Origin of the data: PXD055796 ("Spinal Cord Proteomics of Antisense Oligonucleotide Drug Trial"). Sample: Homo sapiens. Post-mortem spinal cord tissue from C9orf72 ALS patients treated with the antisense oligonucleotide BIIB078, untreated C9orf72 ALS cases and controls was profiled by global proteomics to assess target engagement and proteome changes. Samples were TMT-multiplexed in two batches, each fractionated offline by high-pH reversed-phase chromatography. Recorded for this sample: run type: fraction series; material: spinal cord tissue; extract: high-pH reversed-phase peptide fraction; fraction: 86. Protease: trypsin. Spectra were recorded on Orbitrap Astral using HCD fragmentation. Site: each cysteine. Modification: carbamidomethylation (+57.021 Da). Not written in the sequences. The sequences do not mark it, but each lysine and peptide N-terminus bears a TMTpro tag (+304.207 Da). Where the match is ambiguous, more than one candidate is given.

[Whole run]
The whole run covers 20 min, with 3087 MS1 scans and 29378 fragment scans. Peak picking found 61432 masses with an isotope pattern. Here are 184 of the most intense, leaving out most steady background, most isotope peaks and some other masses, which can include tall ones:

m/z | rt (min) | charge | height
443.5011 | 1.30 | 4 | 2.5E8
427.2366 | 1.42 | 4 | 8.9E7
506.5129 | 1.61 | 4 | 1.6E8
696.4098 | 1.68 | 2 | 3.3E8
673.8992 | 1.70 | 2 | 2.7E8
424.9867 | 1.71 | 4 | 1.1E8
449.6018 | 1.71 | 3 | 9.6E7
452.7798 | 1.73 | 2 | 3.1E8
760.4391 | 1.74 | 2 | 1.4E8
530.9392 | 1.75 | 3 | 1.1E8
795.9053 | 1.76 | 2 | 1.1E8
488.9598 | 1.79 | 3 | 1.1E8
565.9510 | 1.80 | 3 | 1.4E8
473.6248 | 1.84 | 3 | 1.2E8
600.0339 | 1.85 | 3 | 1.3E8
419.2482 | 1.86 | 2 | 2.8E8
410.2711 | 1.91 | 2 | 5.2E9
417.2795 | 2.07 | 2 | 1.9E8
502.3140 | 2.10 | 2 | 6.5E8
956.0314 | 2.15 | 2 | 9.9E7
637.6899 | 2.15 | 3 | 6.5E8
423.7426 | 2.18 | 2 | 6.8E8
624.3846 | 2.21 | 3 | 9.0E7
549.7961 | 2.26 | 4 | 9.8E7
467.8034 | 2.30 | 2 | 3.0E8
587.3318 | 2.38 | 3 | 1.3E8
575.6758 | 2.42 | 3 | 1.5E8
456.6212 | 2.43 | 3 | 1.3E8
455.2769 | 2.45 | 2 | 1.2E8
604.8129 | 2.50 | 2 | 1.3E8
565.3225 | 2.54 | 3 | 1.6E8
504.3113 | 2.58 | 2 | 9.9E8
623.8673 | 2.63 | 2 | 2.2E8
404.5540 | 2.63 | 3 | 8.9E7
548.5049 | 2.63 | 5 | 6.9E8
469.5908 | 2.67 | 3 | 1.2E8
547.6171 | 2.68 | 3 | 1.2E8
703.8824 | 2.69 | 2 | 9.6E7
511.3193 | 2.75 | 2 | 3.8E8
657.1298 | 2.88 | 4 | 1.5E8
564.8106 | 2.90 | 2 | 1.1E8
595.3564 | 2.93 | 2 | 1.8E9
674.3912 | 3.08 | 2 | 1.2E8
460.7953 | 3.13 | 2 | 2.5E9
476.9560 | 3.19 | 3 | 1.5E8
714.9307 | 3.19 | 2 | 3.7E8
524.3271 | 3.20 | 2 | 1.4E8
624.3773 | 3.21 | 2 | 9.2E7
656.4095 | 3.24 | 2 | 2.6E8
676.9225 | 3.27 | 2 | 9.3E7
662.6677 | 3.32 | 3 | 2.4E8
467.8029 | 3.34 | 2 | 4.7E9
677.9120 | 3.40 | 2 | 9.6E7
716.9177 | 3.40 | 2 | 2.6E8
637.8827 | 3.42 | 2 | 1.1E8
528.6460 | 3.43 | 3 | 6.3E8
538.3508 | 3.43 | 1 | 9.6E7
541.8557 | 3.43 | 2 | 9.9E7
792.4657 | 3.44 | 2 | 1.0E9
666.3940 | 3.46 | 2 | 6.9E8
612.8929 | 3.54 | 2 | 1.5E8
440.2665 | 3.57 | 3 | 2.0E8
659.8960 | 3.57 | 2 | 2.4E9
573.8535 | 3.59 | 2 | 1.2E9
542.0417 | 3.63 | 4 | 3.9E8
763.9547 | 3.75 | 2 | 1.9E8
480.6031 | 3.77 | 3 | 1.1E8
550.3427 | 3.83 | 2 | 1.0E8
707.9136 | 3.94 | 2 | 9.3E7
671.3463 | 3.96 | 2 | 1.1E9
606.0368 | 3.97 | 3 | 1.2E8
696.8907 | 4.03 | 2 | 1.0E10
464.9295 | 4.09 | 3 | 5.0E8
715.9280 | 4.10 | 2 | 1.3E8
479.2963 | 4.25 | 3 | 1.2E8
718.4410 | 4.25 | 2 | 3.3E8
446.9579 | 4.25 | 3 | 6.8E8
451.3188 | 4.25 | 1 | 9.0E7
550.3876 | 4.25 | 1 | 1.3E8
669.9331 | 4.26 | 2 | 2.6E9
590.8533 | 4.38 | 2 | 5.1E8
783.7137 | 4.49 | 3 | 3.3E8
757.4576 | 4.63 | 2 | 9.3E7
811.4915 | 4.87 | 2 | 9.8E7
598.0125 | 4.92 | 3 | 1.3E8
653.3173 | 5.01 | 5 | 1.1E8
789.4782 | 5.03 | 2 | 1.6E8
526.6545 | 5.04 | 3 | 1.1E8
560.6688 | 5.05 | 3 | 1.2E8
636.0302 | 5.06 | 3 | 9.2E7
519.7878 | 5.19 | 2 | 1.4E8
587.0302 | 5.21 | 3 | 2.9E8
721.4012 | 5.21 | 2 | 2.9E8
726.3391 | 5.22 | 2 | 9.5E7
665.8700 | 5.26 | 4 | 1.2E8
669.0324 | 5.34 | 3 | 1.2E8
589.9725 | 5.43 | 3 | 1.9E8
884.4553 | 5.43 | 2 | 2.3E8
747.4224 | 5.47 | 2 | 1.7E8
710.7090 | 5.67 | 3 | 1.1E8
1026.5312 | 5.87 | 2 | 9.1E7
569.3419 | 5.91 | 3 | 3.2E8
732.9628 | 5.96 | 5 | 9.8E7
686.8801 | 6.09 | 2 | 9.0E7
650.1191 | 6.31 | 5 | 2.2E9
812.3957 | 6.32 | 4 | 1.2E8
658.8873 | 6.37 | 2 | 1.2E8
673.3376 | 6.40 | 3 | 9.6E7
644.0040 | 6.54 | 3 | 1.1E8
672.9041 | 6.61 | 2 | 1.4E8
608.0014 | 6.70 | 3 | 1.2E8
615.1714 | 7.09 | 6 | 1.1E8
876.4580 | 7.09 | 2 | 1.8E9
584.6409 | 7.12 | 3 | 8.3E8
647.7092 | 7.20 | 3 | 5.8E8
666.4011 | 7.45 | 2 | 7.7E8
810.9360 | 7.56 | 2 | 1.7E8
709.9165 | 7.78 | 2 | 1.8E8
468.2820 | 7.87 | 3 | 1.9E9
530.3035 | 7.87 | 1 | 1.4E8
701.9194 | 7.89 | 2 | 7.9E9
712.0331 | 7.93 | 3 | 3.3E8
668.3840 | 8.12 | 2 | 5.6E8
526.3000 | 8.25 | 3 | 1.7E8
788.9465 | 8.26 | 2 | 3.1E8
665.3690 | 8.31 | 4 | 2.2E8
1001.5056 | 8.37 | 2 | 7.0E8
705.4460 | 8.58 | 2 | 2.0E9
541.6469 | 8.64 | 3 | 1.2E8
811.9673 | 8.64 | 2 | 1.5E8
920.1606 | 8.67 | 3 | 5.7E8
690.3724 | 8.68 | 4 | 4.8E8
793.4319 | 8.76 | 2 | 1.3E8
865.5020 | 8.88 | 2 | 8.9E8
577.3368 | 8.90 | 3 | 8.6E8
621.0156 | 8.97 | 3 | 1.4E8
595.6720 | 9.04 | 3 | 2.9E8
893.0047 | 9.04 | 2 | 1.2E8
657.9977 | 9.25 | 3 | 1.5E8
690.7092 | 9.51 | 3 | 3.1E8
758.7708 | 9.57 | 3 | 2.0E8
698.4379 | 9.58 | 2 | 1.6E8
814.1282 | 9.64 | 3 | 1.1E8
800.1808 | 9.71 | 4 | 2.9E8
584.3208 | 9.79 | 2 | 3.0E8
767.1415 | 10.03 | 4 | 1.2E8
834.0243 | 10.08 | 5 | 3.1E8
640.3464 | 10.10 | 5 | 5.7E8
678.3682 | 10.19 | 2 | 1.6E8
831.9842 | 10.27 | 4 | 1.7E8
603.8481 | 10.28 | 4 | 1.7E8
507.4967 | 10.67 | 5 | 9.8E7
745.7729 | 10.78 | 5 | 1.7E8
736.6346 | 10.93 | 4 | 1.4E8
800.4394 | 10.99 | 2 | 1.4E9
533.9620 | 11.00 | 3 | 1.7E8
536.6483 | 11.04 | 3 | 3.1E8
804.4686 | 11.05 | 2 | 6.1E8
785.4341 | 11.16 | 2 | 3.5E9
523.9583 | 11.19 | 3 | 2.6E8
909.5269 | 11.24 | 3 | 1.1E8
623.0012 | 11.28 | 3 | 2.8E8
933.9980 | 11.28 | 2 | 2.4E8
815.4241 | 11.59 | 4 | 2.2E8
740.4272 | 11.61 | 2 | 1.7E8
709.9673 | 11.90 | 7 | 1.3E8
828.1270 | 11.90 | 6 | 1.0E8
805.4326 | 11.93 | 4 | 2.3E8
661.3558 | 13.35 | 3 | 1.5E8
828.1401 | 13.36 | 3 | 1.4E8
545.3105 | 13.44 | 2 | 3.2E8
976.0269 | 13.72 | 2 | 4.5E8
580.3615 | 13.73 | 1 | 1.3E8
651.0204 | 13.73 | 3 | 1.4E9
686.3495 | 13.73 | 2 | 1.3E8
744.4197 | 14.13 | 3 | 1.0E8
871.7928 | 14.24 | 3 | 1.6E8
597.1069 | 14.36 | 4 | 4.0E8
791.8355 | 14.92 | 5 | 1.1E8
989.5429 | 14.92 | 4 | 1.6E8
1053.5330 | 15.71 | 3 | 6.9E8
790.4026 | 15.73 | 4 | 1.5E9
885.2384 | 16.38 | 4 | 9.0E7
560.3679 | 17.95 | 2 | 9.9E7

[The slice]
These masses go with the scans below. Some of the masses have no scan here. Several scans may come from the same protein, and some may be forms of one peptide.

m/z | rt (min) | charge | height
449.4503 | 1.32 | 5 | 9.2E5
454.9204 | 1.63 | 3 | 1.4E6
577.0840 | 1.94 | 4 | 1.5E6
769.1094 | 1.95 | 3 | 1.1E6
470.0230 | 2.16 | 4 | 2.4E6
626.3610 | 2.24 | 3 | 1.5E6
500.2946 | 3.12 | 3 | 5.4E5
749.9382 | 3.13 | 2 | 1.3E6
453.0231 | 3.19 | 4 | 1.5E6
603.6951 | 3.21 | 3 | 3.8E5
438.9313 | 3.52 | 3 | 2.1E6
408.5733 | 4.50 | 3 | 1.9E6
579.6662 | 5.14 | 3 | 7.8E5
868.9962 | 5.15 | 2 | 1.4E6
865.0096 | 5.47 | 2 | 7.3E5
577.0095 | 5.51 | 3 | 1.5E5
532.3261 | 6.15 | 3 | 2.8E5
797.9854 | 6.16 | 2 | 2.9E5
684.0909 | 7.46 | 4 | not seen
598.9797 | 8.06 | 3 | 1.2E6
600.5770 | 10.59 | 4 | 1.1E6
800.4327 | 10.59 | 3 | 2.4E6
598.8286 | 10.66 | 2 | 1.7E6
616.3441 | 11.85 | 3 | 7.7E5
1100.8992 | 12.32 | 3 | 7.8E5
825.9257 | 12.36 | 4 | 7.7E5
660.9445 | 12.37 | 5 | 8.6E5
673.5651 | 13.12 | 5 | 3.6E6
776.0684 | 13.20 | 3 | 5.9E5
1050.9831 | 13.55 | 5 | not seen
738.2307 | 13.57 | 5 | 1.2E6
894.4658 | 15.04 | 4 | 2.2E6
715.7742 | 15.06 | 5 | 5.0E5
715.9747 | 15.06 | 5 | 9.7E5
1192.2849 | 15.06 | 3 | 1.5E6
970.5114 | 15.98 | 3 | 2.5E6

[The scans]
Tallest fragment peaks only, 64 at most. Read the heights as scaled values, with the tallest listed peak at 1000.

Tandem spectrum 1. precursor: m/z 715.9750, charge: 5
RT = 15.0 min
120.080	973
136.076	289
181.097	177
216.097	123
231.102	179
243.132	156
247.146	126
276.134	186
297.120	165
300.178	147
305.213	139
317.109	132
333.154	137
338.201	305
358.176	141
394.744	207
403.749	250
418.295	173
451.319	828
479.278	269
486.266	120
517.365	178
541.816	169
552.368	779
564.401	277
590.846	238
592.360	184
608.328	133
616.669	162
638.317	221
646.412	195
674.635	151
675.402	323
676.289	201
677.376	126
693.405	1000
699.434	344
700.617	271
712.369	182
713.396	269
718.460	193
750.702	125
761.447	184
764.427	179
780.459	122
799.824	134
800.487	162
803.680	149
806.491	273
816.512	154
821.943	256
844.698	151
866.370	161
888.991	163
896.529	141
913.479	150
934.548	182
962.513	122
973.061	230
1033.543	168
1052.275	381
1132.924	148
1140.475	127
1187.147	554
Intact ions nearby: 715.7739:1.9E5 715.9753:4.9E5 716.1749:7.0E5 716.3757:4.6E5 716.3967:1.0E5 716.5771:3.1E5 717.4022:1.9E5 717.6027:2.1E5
Suggested sequence: SSLTIQFVEGQFVDSYDPTIENTFTK at M+1 - 0.90
From: GTP-binding protein Rheb (RHEB, Q15382)
Explained peaks:
| m/z | ion |
|---|---|
| 451.32 | y1 |
| 552.37 | y2 |
| 699.43 | y3 |
| 800.49 | y4 |
| 479.28 | b2 |
| 592.36 | b3 |
| 693.41 | b4 |
| 806.49 | b5 |
| 934.55 | b6 |
| 675.40 | b4-H2O |
| 712.37 | precursor-NH3⁵⁺ |
| 333.15 | int GQF |
| 120.08 | imm F |
| 136.08 | imm Y |
| 305.21 | whole tag |

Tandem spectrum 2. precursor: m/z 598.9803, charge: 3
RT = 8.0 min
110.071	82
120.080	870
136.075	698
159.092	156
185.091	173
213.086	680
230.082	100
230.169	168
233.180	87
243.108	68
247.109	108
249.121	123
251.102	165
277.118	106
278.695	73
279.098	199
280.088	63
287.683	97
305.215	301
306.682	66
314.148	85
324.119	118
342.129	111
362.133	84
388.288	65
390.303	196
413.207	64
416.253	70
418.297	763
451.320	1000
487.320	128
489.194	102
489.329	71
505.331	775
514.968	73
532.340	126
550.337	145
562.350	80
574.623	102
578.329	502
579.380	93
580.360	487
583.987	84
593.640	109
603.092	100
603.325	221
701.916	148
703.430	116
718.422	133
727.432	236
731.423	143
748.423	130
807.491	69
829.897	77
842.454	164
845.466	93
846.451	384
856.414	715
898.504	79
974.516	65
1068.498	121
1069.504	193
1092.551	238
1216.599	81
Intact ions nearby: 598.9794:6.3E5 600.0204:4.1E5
Suggested sequence: LCYDPDFEK - 0.99
From: Glutathione S-transferase Mu 5 (GSTM5, P46439) (or a close relative)
Explained peaks:
| m/z | ion |
|---|---|
| 451.32 | y1 |
| 580.36 | y2 |
| 727.43 | y3 |
| 842.45 | y4 |
| 418.30 | b1 |
| 578.33 | b2 |
| 856.41 | b4 |
| 1068.50 | b6 |
| 562.35 | y2-H2O |
| 390.30 | a1 |
| 550.34 | a2 |
| 185.09 | int DP-CO |
| 213.09 | int DP |
| 249.12 | int FE-CO |
| 251.10 | int YD-CO |
| 277.12 | int FE |
| 279.10 | int YD |
| 489.19 | int PDFE |
| 120.08 | imm F |
| 136.08 | imm Y |
| 305.22 | whole tag |

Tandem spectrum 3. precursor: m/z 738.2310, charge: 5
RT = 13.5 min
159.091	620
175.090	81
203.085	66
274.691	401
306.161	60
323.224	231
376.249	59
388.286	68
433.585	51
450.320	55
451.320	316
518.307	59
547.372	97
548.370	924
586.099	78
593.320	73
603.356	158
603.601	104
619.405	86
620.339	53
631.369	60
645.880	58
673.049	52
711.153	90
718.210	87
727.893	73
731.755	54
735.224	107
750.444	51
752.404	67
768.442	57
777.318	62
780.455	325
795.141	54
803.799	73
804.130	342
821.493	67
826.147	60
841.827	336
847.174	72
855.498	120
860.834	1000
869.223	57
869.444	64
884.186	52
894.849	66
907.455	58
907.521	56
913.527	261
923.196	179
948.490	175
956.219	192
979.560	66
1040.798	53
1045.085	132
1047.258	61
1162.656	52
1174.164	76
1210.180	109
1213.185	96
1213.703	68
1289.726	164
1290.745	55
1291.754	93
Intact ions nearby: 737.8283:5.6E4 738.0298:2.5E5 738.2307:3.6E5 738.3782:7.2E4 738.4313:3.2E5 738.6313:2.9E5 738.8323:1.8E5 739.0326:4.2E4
Suggested sequence: unidentified

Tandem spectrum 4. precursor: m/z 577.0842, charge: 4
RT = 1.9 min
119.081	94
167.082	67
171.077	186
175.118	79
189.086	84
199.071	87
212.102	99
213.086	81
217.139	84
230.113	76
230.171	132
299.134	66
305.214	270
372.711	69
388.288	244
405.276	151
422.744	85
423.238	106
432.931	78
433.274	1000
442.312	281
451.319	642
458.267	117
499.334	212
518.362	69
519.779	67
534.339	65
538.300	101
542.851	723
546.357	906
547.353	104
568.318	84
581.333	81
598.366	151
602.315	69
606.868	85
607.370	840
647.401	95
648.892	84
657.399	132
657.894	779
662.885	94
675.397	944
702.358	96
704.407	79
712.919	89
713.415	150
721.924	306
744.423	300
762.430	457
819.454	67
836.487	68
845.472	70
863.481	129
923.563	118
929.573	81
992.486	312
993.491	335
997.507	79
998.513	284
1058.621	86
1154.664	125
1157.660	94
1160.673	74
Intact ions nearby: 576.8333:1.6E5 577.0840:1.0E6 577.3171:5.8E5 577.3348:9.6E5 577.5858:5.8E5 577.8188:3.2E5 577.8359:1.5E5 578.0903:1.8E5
Suggested sequence: QLESTQTESNKK - 0.99
From: Kinesin-1 heavy chain (KIF5B, P33176)
Explained peaks:
| m/z | ion |
|---|---|
| 451.32 | y1 |
| 442.31 | y2²⁺ |
| 499.33 | y3²⁺ |
| 542.85 | y4²⁺ |
| 607.37 | y5²⁺ |
| 657.89 | y6²⁺ |
| 721.92 | y7²⁺ |
| 433.27 | b1 |
| 546.36 | b2 |
| 675.40 | b3 |
| 762.43 | b4 |
| 863.48 | b5 |
| 534.34 | y4-NH3²⁺ |
| 598.37 | y5-H2O²⁺ |
| 648.89 | y6-H2O²⁺ |
| 712.92 | y7-H2O²⁺ |
| 713.42 | y7-NH3²⁺ |
| 744.42 | b4-H2O |
| 845.47 | b5-H2O |
| 405.28 | a1 |
| 518.36 | a2 |
| 647.40 | a3 |
| 171.08 | int ST-H2O |
| 189.09 | int ST |
| 212.10 | int TQ-H2O |
| 230.11 | int TQ |
| 547.35 | int NK |
| 305.21 | whole tag |

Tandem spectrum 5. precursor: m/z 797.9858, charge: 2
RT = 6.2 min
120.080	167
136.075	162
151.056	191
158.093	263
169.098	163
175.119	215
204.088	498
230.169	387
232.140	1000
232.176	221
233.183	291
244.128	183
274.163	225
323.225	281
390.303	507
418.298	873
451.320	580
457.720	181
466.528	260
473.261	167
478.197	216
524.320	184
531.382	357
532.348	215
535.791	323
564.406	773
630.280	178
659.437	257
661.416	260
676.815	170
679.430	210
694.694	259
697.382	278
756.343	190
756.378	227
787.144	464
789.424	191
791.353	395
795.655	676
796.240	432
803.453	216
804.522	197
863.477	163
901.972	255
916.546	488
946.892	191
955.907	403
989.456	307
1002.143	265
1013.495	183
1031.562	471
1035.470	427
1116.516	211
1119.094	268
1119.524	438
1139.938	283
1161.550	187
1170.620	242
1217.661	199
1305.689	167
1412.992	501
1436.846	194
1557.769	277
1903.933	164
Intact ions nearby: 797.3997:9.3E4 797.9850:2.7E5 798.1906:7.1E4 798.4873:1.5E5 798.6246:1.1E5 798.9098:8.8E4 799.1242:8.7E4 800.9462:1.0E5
Suggested sequence: LIQQEDIK - 0.99
From: L-2-hydroxyglutarate dehydrogenase, mitochondrial (L2HGDH, Q9H9P8)
Explained peaks:
| m/z | ion |
|---|---|
| 451.32 | y1 |
| 564.41 | y2 |
| 679.43 | y3 |
| 418.30 | b1 |
| 531.38 | b2 |
| 659.44 | b3 |
| 916.55 | b5 |
| 1031.56 | b6 |
| 661.42 | y3-H2O |
| 390.30 | a1 |

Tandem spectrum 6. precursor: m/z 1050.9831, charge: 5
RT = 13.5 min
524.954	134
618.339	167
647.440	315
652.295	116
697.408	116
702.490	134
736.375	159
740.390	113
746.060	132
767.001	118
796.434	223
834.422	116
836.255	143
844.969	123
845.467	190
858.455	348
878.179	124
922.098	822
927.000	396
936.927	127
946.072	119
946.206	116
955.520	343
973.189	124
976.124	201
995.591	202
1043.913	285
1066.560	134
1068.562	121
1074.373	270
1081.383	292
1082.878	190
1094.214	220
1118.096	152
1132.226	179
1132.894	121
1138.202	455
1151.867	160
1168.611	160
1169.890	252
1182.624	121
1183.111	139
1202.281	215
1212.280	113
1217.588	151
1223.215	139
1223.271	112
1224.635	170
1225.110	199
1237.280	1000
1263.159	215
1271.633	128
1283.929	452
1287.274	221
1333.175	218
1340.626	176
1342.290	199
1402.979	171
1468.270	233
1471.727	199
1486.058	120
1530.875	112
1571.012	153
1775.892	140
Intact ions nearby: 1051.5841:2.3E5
Suggested sequence: KYYPTAEEVYGPEVETIVQEEDTQPLTEPIIKPVK at M+1 - 0.90
From: 116 kDa U5 small nuclear ribonucleoprotein component (EFTUD2, Q15029)
Explained peaks:
| m/z | ion |
|---|---|
| 647.44 | y3 |
| 1402.98 | y7 |
| 922.10 | y11²⁺ |
| 1223.22 | y16²⁺ |
| 845.47 | b9²⁺ |
| 927.00 | b10²⁺ |
| 955.52 | b11²⁺ |
| 1068.56 | b13²⁺ |
| 1118.10 | b14²⁺ |
| 1182.62 | b15²⁺ |
| 1224.64 | b16-NH3²⁺ |

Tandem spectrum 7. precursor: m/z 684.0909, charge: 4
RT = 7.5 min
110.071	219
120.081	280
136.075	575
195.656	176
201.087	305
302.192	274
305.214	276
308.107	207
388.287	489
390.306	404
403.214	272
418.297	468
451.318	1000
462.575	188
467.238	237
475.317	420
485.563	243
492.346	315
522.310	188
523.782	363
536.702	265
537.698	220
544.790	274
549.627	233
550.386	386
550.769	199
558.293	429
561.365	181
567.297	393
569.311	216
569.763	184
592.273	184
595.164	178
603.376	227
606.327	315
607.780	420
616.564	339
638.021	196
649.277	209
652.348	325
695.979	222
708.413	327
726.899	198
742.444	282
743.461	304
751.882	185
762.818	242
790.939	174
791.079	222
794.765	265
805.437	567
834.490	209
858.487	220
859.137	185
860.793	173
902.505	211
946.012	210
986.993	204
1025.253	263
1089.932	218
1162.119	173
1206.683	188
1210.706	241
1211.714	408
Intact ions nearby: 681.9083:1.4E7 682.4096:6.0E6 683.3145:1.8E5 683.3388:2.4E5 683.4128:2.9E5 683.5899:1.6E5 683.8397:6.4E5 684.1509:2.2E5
Suggested sequence: no confident match

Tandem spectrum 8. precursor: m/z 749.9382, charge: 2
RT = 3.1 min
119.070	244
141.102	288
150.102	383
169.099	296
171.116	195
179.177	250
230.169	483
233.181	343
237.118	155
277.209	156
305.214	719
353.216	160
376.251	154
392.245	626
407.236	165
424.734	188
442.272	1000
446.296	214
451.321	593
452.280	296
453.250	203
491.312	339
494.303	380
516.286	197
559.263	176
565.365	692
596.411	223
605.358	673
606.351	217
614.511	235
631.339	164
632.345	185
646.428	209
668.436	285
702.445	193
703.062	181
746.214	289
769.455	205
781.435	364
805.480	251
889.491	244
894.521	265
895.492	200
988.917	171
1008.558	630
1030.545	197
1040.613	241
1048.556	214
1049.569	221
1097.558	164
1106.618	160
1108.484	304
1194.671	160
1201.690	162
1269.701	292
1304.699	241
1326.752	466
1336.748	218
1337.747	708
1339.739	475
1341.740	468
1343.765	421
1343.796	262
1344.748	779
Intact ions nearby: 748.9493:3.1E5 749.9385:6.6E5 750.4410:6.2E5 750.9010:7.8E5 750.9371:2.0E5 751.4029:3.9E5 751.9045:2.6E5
Suggested sequence: SVNLSENK - 0.99
From: Trafficking protein particle complex subunit 8 (TRAPPC8, Q9Y2L5)
Explained peaks:
| m/z | ion |
|---|---|
| 451.32 | y1 |
| 565.37 | y2 |
| 781.44 | y4 |
| 894.52 | y5 |
| 1008.56 | y6 |
| 392.25 | b1 |
| 491.31 | b2 |
| 605.36 | b3 |
| 805.48 | b5 |
| 1048.56 | b7 |
| 1030.55 | b7-H2O |
| 305.21 | whole tag |

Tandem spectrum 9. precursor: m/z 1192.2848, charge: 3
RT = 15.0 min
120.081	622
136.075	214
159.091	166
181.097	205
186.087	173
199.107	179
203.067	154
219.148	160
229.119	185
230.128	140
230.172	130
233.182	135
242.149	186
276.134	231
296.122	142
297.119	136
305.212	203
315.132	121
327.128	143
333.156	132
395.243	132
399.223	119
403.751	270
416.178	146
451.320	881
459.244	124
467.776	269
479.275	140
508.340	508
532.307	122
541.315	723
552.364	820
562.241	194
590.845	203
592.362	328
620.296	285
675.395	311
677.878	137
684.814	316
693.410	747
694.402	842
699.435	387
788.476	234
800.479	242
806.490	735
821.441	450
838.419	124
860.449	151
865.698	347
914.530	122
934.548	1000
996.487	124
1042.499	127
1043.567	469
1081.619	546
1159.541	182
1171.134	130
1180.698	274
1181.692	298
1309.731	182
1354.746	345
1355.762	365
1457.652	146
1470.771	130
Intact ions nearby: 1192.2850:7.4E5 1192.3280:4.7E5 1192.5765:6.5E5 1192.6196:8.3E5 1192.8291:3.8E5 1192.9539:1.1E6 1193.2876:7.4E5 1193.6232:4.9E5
Suggested sequence: SSLTIQFVEGQFVDSYDPTIENTFTK - 0.99
From: GTP-binding protein Rheb (RHEB, Q15382)
Explained peaks:
| m/z | ion |
|---|---|
| 451.32 | y1 |
| 552.36 | y2 |
| 699.44 | y3 |
| 800.48 | y4 |
| 914.53 | y5 |
| 1043.57 | y6 |
| 1354.75 | y9 |
| 677.88 | y9²⁺ |
| 860.45 | y12²⁺ |
| 479.28 | b2 |
| 592.36 | b3 |
| 693.41 | b4 |
| 806.49 | b5 |
| 934.55 | b6 |
| 1081.62 | b7 |
| 1180.70 | b8 |
| 1309.73 | b9 |
| 675.40 | b4-H2O |
| 788.48 | b5-H2O |
| 181.10 | int PT-H2O |
| 186.09 | int GQ |
| 199.11 | int PT |
| 203.07 | int DS |
| 229.12 | int VE |
| 242.15 | int IQ |
| 276.13 | int QF |
| 297.12 | int EGQ-H2O |
| 315.13 | int EGQ |
| 333.16 | int GQF |
| 120.08 | imm F |
| 136.08 | imm Y |
| 305.21 | whole tag |
| 1181.69 | b8 13C |

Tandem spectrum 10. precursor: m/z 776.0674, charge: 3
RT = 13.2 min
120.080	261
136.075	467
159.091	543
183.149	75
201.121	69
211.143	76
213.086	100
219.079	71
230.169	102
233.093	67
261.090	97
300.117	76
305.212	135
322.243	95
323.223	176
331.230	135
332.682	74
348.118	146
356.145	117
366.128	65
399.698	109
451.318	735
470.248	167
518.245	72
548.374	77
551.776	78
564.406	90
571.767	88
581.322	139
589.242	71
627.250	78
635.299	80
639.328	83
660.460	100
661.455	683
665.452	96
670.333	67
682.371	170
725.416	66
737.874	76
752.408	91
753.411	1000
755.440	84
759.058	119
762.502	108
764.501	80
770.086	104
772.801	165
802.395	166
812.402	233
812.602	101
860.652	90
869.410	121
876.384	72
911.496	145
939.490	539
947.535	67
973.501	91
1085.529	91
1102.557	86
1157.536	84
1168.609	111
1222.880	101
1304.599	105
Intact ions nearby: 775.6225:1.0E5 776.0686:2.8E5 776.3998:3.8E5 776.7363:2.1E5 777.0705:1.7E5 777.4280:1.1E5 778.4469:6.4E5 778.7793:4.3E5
Suggested sequence: EFTAWYSDMETPLK - 0.99
From: Tripartite motif-containing protein 16-like protein (TRIM16L, Q309B1) (or a close relative)
Explained peaks:
| m/z | ion |
|---|---|
| 451.32 | y1 |
| 564.41 | y2 |
| 661.46 | y3 |
| 331.23 | y3²⁺ |
| 762.50 | y4 |
| 581.32 | b2 |
| 682.37 | b3 |
| 753.41 | b4 |
| 939.49 | b5 |
| 1102.56 | b6 |
| 1304.60 | b8 |
| 725.42 | a4 |
| 911.50 | a5 |
| 183.15 | int PL-CO |
| 211.14 | int PL |
| 233.09 | int ME-CO |
| 261.09 | int ME |
| 348.12 | int YSD-H2O |
| 366.13 | int YSD |
| 120.08 | imm F |
| 136.08 | imm Y |
| 159.09 | imm W |
| 305.21 | whole tag |

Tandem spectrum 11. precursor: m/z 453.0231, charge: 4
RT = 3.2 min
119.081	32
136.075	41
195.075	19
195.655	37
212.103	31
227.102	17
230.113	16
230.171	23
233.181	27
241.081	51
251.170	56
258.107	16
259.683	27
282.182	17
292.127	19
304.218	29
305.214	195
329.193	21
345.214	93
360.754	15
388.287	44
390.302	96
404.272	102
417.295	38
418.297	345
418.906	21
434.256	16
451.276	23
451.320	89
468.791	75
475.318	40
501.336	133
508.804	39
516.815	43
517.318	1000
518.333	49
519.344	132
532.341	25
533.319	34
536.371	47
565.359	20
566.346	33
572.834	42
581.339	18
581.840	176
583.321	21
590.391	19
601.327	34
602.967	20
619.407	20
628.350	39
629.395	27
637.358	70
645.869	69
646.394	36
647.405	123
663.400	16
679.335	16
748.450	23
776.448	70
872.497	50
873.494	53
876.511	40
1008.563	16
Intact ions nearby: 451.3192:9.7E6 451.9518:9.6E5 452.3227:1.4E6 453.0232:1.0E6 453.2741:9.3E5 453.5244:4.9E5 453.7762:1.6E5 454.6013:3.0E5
Suggested sequence: LTQEPESIRK - 0.99
From: Clathrin light chain B (CLTB, P09497)
Explained peaks:
| m/z | ion |
|---|---|
| 451.32 | y1 |
| 304.22 | y2²⁺ |
| 360.75 | y3²⁺ |
| 404.27 | y4²⁺ |
| 468.79 | y5²⁺ |
| 517.32 | y6²⁺ |
| 345.21 | y6³⁺ |
| 581.84 | y7²⁺ |
| 645.87 | y8²⁺ |
| 418.30 | b1 |
| 519.34 | b2 |
| 647.41 | b3 |
| 776.45 | b4 |
| 873.49 | b5 |
| 590.39 | y2-NH3 |
| 508.80 | y6-NH3²⁺ |
| 572.83 | y7-H2O²⁺ |
| 637.36 | y8-NH3²⁺ |
| 501.34 | b2-H2O |
| 629.40 | b3-H2O |
| 390.30 | a1 |
| 619.41 | a3 |
| 748.45 | a4 |
| 212.10 | int TQ-H2O |
| 227.10 | int EP |
| 230.11 | int TQ |
| 258.11 | int QE |
| 583.32 | int PESIR |
| 305.21 | whole tag |

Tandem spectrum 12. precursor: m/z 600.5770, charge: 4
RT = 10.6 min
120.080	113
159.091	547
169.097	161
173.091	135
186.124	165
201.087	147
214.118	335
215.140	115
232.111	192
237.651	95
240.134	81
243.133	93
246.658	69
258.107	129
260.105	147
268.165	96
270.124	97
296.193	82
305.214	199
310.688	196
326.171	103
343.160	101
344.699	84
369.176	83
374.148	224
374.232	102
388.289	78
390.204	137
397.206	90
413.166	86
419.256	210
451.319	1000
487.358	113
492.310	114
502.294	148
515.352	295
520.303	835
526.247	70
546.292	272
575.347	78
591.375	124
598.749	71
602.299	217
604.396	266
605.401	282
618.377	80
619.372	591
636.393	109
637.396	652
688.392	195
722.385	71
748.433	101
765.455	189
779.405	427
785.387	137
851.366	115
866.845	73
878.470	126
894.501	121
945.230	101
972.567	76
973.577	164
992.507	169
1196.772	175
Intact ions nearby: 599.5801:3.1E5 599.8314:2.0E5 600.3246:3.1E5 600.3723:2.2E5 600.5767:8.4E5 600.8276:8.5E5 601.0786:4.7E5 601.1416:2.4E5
Suggested sequence: NTVCVNVELTAEQWK - 0.99
From: Kinesin-1 heavy chain (KIF5B, P33176)
Explained peaks:
| m/z | ion |
|---|---|
| 451.32 | y1 |
| 637.40 | y2 |
| 765.46 | y3 |
| 894.50 | y4 |
| 419.26 | b1 |
| 520.30 | b2 |
| 619.37 | b3 |
| 779.41 | b4 |
| 878.47 | b5 |
| 992.51 | b6 |
| 310.69 | y2-NH3²⁺ |
| 748.43 | y3-NH3 |
| 502.29 | b2-H2O |
| 492.31 | a2 |
| 591.38 | a3 |
| 173.09 | int TA |
| 186.12 | int VN-CO |
| 201.09 | int AE |
| 214.12 | int VN |
| 215.14 | int LT |
| 232.11 | int VC-CO |
| 243.13 | int EL |
| 258.11 | int EQ |
| 260.11 | int VC |
| 343.16 | int NVE |
| 374.15 | int CVN |
| 159.09 | imm W |
| 305.21 | whole tag |

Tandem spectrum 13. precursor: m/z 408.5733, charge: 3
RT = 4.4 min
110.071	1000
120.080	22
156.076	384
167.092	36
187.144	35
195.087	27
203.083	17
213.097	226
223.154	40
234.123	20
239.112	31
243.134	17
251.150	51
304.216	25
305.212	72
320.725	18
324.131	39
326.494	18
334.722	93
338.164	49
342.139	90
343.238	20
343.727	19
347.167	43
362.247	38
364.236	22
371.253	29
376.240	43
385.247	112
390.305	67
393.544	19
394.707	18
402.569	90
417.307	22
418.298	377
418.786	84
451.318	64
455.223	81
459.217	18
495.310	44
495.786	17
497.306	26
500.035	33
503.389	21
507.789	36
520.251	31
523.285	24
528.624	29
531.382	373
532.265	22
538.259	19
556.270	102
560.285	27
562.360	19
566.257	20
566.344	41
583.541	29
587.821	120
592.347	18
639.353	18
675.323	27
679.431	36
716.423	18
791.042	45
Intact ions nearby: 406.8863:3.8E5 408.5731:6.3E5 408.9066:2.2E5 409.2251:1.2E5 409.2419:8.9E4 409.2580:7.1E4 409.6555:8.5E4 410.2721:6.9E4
Suggested sequence: LLHTLEGH - 0.99
From: Superkiller complex protein 8 (SKIC8, Q9GZS3)
Explained peaks:
| m/z | ion |
|---|---|
| 156.08 | y1 |
| 213.10 | y2 |
| 342.14 | y3 |
| 455.22 | y4 |
| 556.27 | y5 |
| 347.17 | y6²⁺ |
| 418.30 | b1 |
| 531.38 | b2 |
| 334.72 | b3²⁺ |
| 385.25 | b4²⁺ |
| 195.09 | y2-H2O |
| 324.13 | y3-H2O |
| 538.26 | y5-H2O |
| 675.32 | y6-H2O |
| 338.16 | y6-H2O²⁺ |
| 394.71 | y7-H2O²⁺ |
| 376.24 | b4-H2O²⁺ |
| 497.31 | b6-H2O²⁺ |
| 390.31 | a1 |
| 503.39 | a2 |
| 402.57 | precursor-H2O³⁺ |
| 223.15 | int LH-CO |
| 239.11 | int HT |
| 243.13 | int LE |
| 251.15 | int LH |
| 110.07 | imm H |
| 305.21 | whole tag |

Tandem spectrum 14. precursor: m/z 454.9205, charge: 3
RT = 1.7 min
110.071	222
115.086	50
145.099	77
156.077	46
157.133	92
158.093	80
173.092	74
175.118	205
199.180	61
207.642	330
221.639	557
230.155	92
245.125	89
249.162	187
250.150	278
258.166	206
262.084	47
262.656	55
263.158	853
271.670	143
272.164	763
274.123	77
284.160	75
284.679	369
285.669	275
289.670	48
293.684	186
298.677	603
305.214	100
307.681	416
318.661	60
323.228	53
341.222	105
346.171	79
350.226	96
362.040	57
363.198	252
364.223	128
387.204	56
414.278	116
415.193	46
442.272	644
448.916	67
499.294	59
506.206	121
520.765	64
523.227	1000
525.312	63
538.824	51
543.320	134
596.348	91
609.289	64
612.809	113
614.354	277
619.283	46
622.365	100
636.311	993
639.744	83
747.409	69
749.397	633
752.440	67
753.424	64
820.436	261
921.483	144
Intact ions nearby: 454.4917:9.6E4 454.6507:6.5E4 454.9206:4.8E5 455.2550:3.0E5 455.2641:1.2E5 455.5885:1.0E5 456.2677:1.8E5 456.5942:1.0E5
Suggested sequence: HTAIICTSR - 0.99
From: Trafficking protein particle complex subunit 8 (TRAPPC8, Q9Y2L5)
Explained peaks:
| m/z | ion |
|---|---|
| 175.12 | y1 |
| 363.20 | y3 |
| 523.23 | y4 |
| 636.31 | y5 |
| 318.66 | y5²⁺ |
| 749.40 | y6 |
| 820.44 | y7 |
| 921.48 | y8 |
| 442.27 | b1 |
| 221.64 | b1²⁺ |
| 543.32 | b2 |
| 272.16 | b2²⁺ |
| 614.35 | b3 |
| 307.68 | b3²⁺ |
| 364.22 | b4²⁺ |
| 158.09 | y1-NH3 |
| 245.13 | y2-NH3 |
| 346.17 | y3-NH3 |
| 506.21 | y4-NH3 |
| 619.28 | y5-NH3 |
| 525.31 | b2-H2O |
| 263.16 | b2-H2O²⁺ |
| 596.35 | b3-H2O |
| 298.68 | b3-H2O²⁺ |
| 414.28 | a1 |
| 448.92 | precursor-H2O³⁺ |
| 173.09 | int TA |
| 262.08 | int CT |
| 274.12 | int IC |
| 387.20 | int IIC |
| 110.07 | imm H |
| 305.21 | whole tag |

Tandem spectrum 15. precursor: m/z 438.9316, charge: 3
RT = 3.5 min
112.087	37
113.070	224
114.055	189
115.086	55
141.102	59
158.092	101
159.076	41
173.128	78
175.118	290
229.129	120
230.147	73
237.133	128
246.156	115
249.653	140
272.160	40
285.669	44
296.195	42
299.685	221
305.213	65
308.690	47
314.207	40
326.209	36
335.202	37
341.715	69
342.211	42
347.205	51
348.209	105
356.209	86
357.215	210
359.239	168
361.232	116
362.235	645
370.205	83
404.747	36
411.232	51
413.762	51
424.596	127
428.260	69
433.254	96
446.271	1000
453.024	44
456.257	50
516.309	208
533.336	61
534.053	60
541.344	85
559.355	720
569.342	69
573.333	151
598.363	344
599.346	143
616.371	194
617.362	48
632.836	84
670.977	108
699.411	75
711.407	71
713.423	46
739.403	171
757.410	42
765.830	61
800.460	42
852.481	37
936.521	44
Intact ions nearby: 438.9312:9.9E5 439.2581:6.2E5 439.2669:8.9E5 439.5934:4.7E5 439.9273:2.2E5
Suggested sequence: GLQNGVPGLR - 0.35
From: L-2-hydroxyglutarate dehydrogenase, mitochondrial (L2HGDH, Q9H9P8), if the peptide is right
Explained peaks:
| m/z | ion |
|---|---|
| 175.12 | y1 |
| 541.34 | y5 |
| 598.36 | y6 |
| 299.69 | y6²⁺ |
| 362.24 | b1 |
| 158.09 | y1-NH3 |
| 936.52 | y9-NH3 |
| 699.41 | b4-H2O |
| 757.41 | b5-NH3 |
| 433.25 | precursor-NH3³⁺ |
| 112.09 | imm R-NH3 |
| 305.21 | whole tag |

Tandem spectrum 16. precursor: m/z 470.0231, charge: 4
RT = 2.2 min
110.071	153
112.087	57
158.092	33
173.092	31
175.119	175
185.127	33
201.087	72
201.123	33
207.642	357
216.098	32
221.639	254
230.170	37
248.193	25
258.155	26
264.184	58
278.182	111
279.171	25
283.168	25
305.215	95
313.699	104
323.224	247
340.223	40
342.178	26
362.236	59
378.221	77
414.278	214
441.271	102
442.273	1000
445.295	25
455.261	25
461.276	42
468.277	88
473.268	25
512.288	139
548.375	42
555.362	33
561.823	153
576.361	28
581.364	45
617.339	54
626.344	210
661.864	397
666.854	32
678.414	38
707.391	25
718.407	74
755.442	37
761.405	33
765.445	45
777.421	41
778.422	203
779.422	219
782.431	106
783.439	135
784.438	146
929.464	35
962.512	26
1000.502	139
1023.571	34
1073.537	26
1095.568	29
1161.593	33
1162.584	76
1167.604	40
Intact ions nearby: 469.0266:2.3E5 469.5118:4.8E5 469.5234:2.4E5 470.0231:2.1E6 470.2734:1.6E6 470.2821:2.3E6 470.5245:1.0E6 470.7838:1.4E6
Suggested sequence: HIAAEEVSKER - 0.75 / HIAEAEVSKER - 0.10
These differ by one swap of neighbours.
From: Germinal-center associated nuclear protein (MCM3AP, O60318), if the peptide is right
Explained peaks, taking the likeliest candidate:
| m/z | ion |
|---|---|
| 175.12 | y1 |
| 626.34 | y8²⁺ |
| 661.86 | y9²⁺ |
| 718.41 | y10²⁺ |
| 442.27 | b1 |
| 221.64 | b1²⁺ |
| 555.36 | b2 |
| 278.18 | b2²⁺ |
| 313.70 | b3²⁺ |
| 158.09 | y1-NH3 |
| 617.34 | y8-H2O²⁺ |
| 414.28 | a1 |
| 173.09 | int AE-CO |
| 185.13 | int IA |
| 201.09 | int AE |
| 110.07 | imm H |
| 112.09 | imm R-NH3 |
| 305.22 | whole tag |

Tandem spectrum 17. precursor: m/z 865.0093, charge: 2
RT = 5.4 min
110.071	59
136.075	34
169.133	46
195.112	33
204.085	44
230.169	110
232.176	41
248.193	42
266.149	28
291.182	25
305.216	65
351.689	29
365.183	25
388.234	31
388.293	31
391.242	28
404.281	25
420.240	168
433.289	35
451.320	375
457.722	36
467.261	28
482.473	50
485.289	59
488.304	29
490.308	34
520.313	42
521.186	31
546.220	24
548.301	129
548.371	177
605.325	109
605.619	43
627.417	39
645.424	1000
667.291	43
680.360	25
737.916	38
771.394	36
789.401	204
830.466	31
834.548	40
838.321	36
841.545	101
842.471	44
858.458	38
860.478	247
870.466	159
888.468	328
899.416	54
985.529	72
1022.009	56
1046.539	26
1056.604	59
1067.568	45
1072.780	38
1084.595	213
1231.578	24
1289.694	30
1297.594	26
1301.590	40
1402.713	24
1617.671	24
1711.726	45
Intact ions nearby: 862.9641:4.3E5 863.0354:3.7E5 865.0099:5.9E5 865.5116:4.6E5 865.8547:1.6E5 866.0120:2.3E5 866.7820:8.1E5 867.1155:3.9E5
Suggested sequence: DQGPSVPVPPK - 0.99
From: Microtubule-associated protein 6 (MAP6, Q96JE9)
Explained peaks:
| m/z | ion |
|---|---|
| 451.32 | y1 |
| 548.37 | y2 |
| 645.42 | y3 |
| 841.55 | y5 |
| 420.24 | b1 |
| 548.30 | b2 |
| 605.33 | b3 |
| 789.40 | b5 |
| 888.47 | b6 |
| 985.53 | b7 |
| 1084.60 | b8 |
| 627.42 | y3-H2O |
| 771.39 | b5-H2O |
| 870.47 | b6-H2O |
| 1067.57 | b8-NH3 |
| 860.48 | a6 |
| 1056.60 | a8 |
| 195.11 | int PP |
| 305.22 | whole tag |

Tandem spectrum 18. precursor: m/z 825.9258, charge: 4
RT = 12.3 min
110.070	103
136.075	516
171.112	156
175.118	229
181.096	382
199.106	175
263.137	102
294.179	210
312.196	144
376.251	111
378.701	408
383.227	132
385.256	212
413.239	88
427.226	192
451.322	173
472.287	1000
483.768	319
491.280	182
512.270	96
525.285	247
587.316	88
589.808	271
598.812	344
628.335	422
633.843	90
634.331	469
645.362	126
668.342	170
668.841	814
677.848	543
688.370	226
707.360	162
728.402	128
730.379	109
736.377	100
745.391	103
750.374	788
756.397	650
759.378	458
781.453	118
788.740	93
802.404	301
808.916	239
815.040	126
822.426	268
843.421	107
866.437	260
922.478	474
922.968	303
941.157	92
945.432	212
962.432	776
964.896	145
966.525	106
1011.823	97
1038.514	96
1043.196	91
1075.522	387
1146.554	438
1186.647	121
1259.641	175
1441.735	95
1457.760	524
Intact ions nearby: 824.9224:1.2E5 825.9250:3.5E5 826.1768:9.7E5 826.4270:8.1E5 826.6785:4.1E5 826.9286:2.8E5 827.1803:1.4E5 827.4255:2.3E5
Suggested sequence: ADHQPLTEASYVNLPTIALCNTDSPLR - 0.99
From: Small ribosomal subunit protein uS2B (RPSA2, A0A8I5KQE6) (or a close relative)
Explained peaks:
| m/z | ion |
|---|---|
| 175.12 | y1 |
| 385.26 | y3 |
| 472.29 | y4 |
| 587.32 | y5 |
| 688.37 | y6 |
| 802.40 | y7 |
| 962.43 | y8 |
| 1075.52 | y9 |
| 1146.55 | y10 |
| 1259.64 | y11 |
| 376.25 | b1 |
| 491.28 | b2 |
| 628.34 | b3 |
| 756.40 | b4 |
| 378.70 | b4²⁺ |
| 427.23 | b5²⁺ |
| 966.53 | b6 |
| 483.77 | b6²⁺ |
| 598.81 | b8²⁺ |
| 634.33 | b9²⁺ |
| 677.85 | b10²⁺ |
| 759.38 | b11²⁺ |
| 808.92 | b12²⁺ |
| 922.48 | b14²⁺ |
| 525.29 | b7-H2O²⁺ |
| 589.81 | b8-H2O²⁺ |
| 668.84 | b10-H2O²⁺ |
| 750.37 | b11-H2O²⁺ |
| 728.40 | a4 |
| 171.11 | int PT-CO |
| 181.10 | int PT-H2O |
| 199.11 | int PT |
| 263.14 | int YV |
| 383.23 | int PTIA |
| 512.27 | int PLTEA |
| 110.07 | imm H |
| 136.08 | imm Y |

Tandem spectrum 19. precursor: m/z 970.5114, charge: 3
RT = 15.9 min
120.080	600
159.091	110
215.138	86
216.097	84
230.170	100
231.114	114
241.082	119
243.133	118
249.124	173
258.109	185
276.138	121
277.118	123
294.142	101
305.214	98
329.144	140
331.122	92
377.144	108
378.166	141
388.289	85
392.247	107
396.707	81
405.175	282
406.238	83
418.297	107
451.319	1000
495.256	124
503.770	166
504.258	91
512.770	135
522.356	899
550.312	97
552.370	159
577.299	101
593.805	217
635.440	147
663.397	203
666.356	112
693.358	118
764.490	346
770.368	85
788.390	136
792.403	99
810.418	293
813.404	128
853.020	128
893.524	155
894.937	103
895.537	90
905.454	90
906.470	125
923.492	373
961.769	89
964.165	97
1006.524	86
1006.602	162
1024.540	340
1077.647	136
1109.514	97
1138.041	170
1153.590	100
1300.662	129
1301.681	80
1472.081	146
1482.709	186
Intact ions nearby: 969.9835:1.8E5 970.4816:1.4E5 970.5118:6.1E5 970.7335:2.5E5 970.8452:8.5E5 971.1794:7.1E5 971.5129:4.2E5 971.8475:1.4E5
Suggested sequence: unknown

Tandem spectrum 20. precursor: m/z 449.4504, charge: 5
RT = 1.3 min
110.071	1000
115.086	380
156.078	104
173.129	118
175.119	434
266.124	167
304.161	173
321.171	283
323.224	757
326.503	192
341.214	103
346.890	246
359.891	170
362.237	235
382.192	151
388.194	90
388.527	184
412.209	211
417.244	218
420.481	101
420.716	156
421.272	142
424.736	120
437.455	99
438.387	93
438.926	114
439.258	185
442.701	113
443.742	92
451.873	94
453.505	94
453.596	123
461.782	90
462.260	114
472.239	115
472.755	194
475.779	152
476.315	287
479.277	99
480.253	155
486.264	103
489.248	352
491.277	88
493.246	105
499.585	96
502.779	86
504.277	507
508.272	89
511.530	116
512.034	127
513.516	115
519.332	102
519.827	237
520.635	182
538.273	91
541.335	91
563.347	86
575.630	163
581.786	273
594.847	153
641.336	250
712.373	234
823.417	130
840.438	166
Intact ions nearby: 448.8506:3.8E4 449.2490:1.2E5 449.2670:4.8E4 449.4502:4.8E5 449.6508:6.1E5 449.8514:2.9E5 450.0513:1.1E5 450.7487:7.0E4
Suggested sequence: none found

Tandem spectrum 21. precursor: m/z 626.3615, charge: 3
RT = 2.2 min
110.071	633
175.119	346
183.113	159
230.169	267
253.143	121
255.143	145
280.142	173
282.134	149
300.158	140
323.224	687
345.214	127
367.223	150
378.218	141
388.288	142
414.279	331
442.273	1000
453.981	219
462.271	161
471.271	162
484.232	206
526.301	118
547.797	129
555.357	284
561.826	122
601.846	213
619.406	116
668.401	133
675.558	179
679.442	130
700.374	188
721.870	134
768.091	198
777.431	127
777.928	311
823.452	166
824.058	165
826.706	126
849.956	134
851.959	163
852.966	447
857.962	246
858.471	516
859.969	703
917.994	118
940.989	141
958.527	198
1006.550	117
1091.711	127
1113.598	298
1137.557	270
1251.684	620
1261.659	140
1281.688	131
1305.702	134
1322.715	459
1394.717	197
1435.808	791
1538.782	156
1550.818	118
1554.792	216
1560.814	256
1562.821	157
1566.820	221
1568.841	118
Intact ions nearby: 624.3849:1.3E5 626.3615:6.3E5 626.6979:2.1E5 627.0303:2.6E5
Suggested sequence: HIAAEEVSKER - 0.95
From: Germinal-center associated nuclear protein (MCM3AP, O60318)
Explained peaks:
| m/z | ion |
|---|---|
| 175.12 | y1 |
| 526.30 | y6²⁺ |
| 1251.68 | y8 |
| 1322.72 | y9 |
| 1435.81 | y10 |
| 442.27 | b1 |
| 555.36 | b2 |
| 1305.70 | y9-NH3 |
| 414.28 | a1 |
| 619.41 | int VSK |
| 110.07 | imm H |

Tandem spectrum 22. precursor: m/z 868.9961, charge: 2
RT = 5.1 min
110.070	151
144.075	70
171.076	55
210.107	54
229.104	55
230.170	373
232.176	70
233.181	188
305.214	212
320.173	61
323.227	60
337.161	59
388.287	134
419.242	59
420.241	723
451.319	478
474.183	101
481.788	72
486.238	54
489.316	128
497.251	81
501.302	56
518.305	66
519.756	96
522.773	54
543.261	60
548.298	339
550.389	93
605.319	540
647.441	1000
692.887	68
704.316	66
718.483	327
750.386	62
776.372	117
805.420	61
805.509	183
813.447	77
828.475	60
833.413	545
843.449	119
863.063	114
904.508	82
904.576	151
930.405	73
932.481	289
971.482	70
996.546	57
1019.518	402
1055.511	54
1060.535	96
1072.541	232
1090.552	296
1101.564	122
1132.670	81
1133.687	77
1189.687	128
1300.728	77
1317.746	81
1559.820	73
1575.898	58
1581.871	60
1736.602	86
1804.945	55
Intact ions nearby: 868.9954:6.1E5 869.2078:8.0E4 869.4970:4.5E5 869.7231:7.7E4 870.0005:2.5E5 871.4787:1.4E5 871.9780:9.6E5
Suggested sequence: DQGPMVSAPVK - 0.99
From: Microtubule-associated protein 6 (MAP6, Q96JE9)
Explained peaks:
| m/z | ion |
|---|---|
| 451.32 | y1 |
| 550.39 | y2 |
| 647.44 | y3 |
| 718.48 | y4 |
| 805.51 | y5 |
| 904.58 | y6 |
| 1132.67 | y8 |
| 1189.69 | y9 |
| 1317.75 | y10 |
| 420.24 | b1 |
| 548.30 | b2 |
| 605.32 | b3 |
| 833.41 | b5 |
| 932.48 | b6 |
| 1019.52 | b7 |
| 1090.55 | b8 |
| 1300.73 | y10-NH3 |
| 1072.54 | b8-H2O |
| 805.42 | a5 |
| 486.24 | int PMVSA |
| 305.21 | whole tag |

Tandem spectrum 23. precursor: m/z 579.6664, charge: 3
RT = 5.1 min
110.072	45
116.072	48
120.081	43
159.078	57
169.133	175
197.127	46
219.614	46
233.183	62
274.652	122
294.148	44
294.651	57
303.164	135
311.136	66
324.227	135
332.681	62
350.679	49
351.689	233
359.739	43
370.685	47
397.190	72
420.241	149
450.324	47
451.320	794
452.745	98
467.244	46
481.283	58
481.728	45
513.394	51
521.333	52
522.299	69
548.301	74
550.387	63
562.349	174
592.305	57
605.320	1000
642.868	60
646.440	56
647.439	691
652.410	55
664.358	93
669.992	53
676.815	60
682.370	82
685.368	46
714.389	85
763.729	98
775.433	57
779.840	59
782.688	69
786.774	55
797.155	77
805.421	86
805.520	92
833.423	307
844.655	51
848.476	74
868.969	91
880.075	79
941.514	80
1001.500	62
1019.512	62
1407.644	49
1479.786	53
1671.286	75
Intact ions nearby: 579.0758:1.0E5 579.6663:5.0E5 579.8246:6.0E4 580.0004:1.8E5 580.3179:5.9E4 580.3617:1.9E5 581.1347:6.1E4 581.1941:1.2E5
The same neutral mass as scan 22, at another charge and at about the same time. Shared peaks include that scan's b1, b2, b3, b7, y1, y2 and y3.
Suggested sequence: DQGPMVSAPVK - 0.99
From: Microtubule-associated protein 6 (MAP6, Q96JE9)
Explained peaks:
| m/z | ion |
|---|---|
| 451.32 | y1 |
| 550.39 | y2 |
| 647.44 | y3 |
| 324.23 | y3²⁺ |
| 359.74 | y4²⁺ |
| 420.24 | b1 |
| 548.30 | b2 |
| 605.32 | b3 |
| 1019.51 | b7 |
| 1001.50 | b7-H2O |
| 159.08 | int SA |
| 169.13 | int PV-CO |
| 197.13 | int PV |

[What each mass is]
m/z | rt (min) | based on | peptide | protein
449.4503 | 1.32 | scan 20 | unlabelled | -
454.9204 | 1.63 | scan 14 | HTAIICTSR | TRAPPC8
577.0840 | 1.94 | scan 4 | QLESTQTESNKK | KIF5B
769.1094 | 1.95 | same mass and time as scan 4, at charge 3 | QLESTQTESNKK | KIF5B
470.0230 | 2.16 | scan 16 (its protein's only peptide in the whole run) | HIAAEEVSKER (uncertain) | MCM3AP, if the peptide is right (rests on one peptide)
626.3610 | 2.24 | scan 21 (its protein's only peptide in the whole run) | HIAAEEVSKER | MCM3AP (rests on one peptide)
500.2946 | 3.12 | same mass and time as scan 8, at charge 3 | SVNLSENK | TRAPPC8
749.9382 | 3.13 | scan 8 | SVNLSENK | TRAPPC8
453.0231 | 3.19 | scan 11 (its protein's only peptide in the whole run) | LTQEPESIRK | CLTB (rests on one peptide)
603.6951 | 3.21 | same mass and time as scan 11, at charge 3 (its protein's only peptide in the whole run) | LTQEPESIRK | CLTB (rests on one peptide)
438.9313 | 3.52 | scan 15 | GLQNGVPGLR (only a guess) | L2HGDH, if the peptide is right
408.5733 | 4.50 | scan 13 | LLHTLEGH | SKIC8
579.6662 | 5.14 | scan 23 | DQGPMVSAPVK | MAP6
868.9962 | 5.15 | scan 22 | DQGPMVSAPVK | MAP6
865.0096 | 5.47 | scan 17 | DQGPSVPVPPK | MAP6
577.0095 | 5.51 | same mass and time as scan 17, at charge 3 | DQGPSVPVPPK | MAP6
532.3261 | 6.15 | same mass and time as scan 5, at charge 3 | LIQQEDIK | L2HGDH
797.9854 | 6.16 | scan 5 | LIQQEDIK | L2HGDH
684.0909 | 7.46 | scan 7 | unlabelled | -
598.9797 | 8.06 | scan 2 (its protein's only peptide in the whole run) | LCYDPDFEK | GSTM5 (or a close relative) (rests on one peptide)
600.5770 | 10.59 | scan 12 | NTVCVNVELTAEQWK | KIF5B
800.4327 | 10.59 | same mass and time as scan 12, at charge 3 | NTVCVNVELTAEQWK | KIF5B
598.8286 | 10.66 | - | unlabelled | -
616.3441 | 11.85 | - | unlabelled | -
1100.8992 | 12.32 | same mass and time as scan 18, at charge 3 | ADHQPLTEASYVNLPTIALCNTDSPLR | RPSA2 (or a close relative)
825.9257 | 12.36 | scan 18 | ADHQPLTEASYVNLPTIALCNTDSPLR | RPSA2 (or a close relative)
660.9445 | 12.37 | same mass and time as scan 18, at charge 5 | ADHQPLTEASYVNLPTIALCNTDSPLR | RPSA2 (or a close relative)
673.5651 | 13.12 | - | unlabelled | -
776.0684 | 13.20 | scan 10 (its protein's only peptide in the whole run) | EFTAWYSDMETPLK | TRIM16L (or a close relative) (rests on one peptide)
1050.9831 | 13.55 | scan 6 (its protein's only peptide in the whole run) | KYYPTAEEVYGPEVETIVQEEDTQPLTEPIIKPVK at M+1 | EFTUD2 (rests on one peptide)
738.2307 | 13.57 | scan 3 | unlabelled | -
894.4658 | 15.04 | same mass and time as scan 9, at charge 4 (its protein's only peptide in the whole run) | SSLTIQFVEGQFVDSYDPTIENTFTK | RHEB (rests on one peptide)
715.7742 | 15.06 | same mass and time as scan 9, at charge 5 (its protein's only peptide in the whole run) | SSLTIQFVEGQFVDSYDPTIENTFTK | RHEB (rests on one peptide)
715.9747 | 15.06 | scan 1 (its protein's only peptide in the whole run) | SSLTIQFVEGQFVDSYDPTIENTFTK at M+1 | RHEB (rests on one peptide)
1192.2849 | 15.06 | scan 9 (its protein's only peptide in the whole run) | SSLTIQFVEGQFVDSYDPTIENTFTK | RHEB (rests on one peptide)
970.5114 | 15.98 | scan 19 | unlabelled | -

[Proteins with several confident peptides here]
- Scans 4 and 12: 2 peptides of Kinesin-1 heavy chain (KIF5B, P33176). These scans cover residues 327-341 and 610-621 of its 963 residues.
- Scans 8 and 14: 2 peptides of Trafficking protein particle complex subunit 8 (TRAPPC8, Q9Y2L5). These scans cover residues 1069-1077 and 1137-1144 of its 1435 residues.
- Scans 17, 22 and 23: 2 peptides of Microtubule-associated protein 6 (MAP6, Q96JE9). These scans cover residues 528-538 and 594-604 of its 813 residues.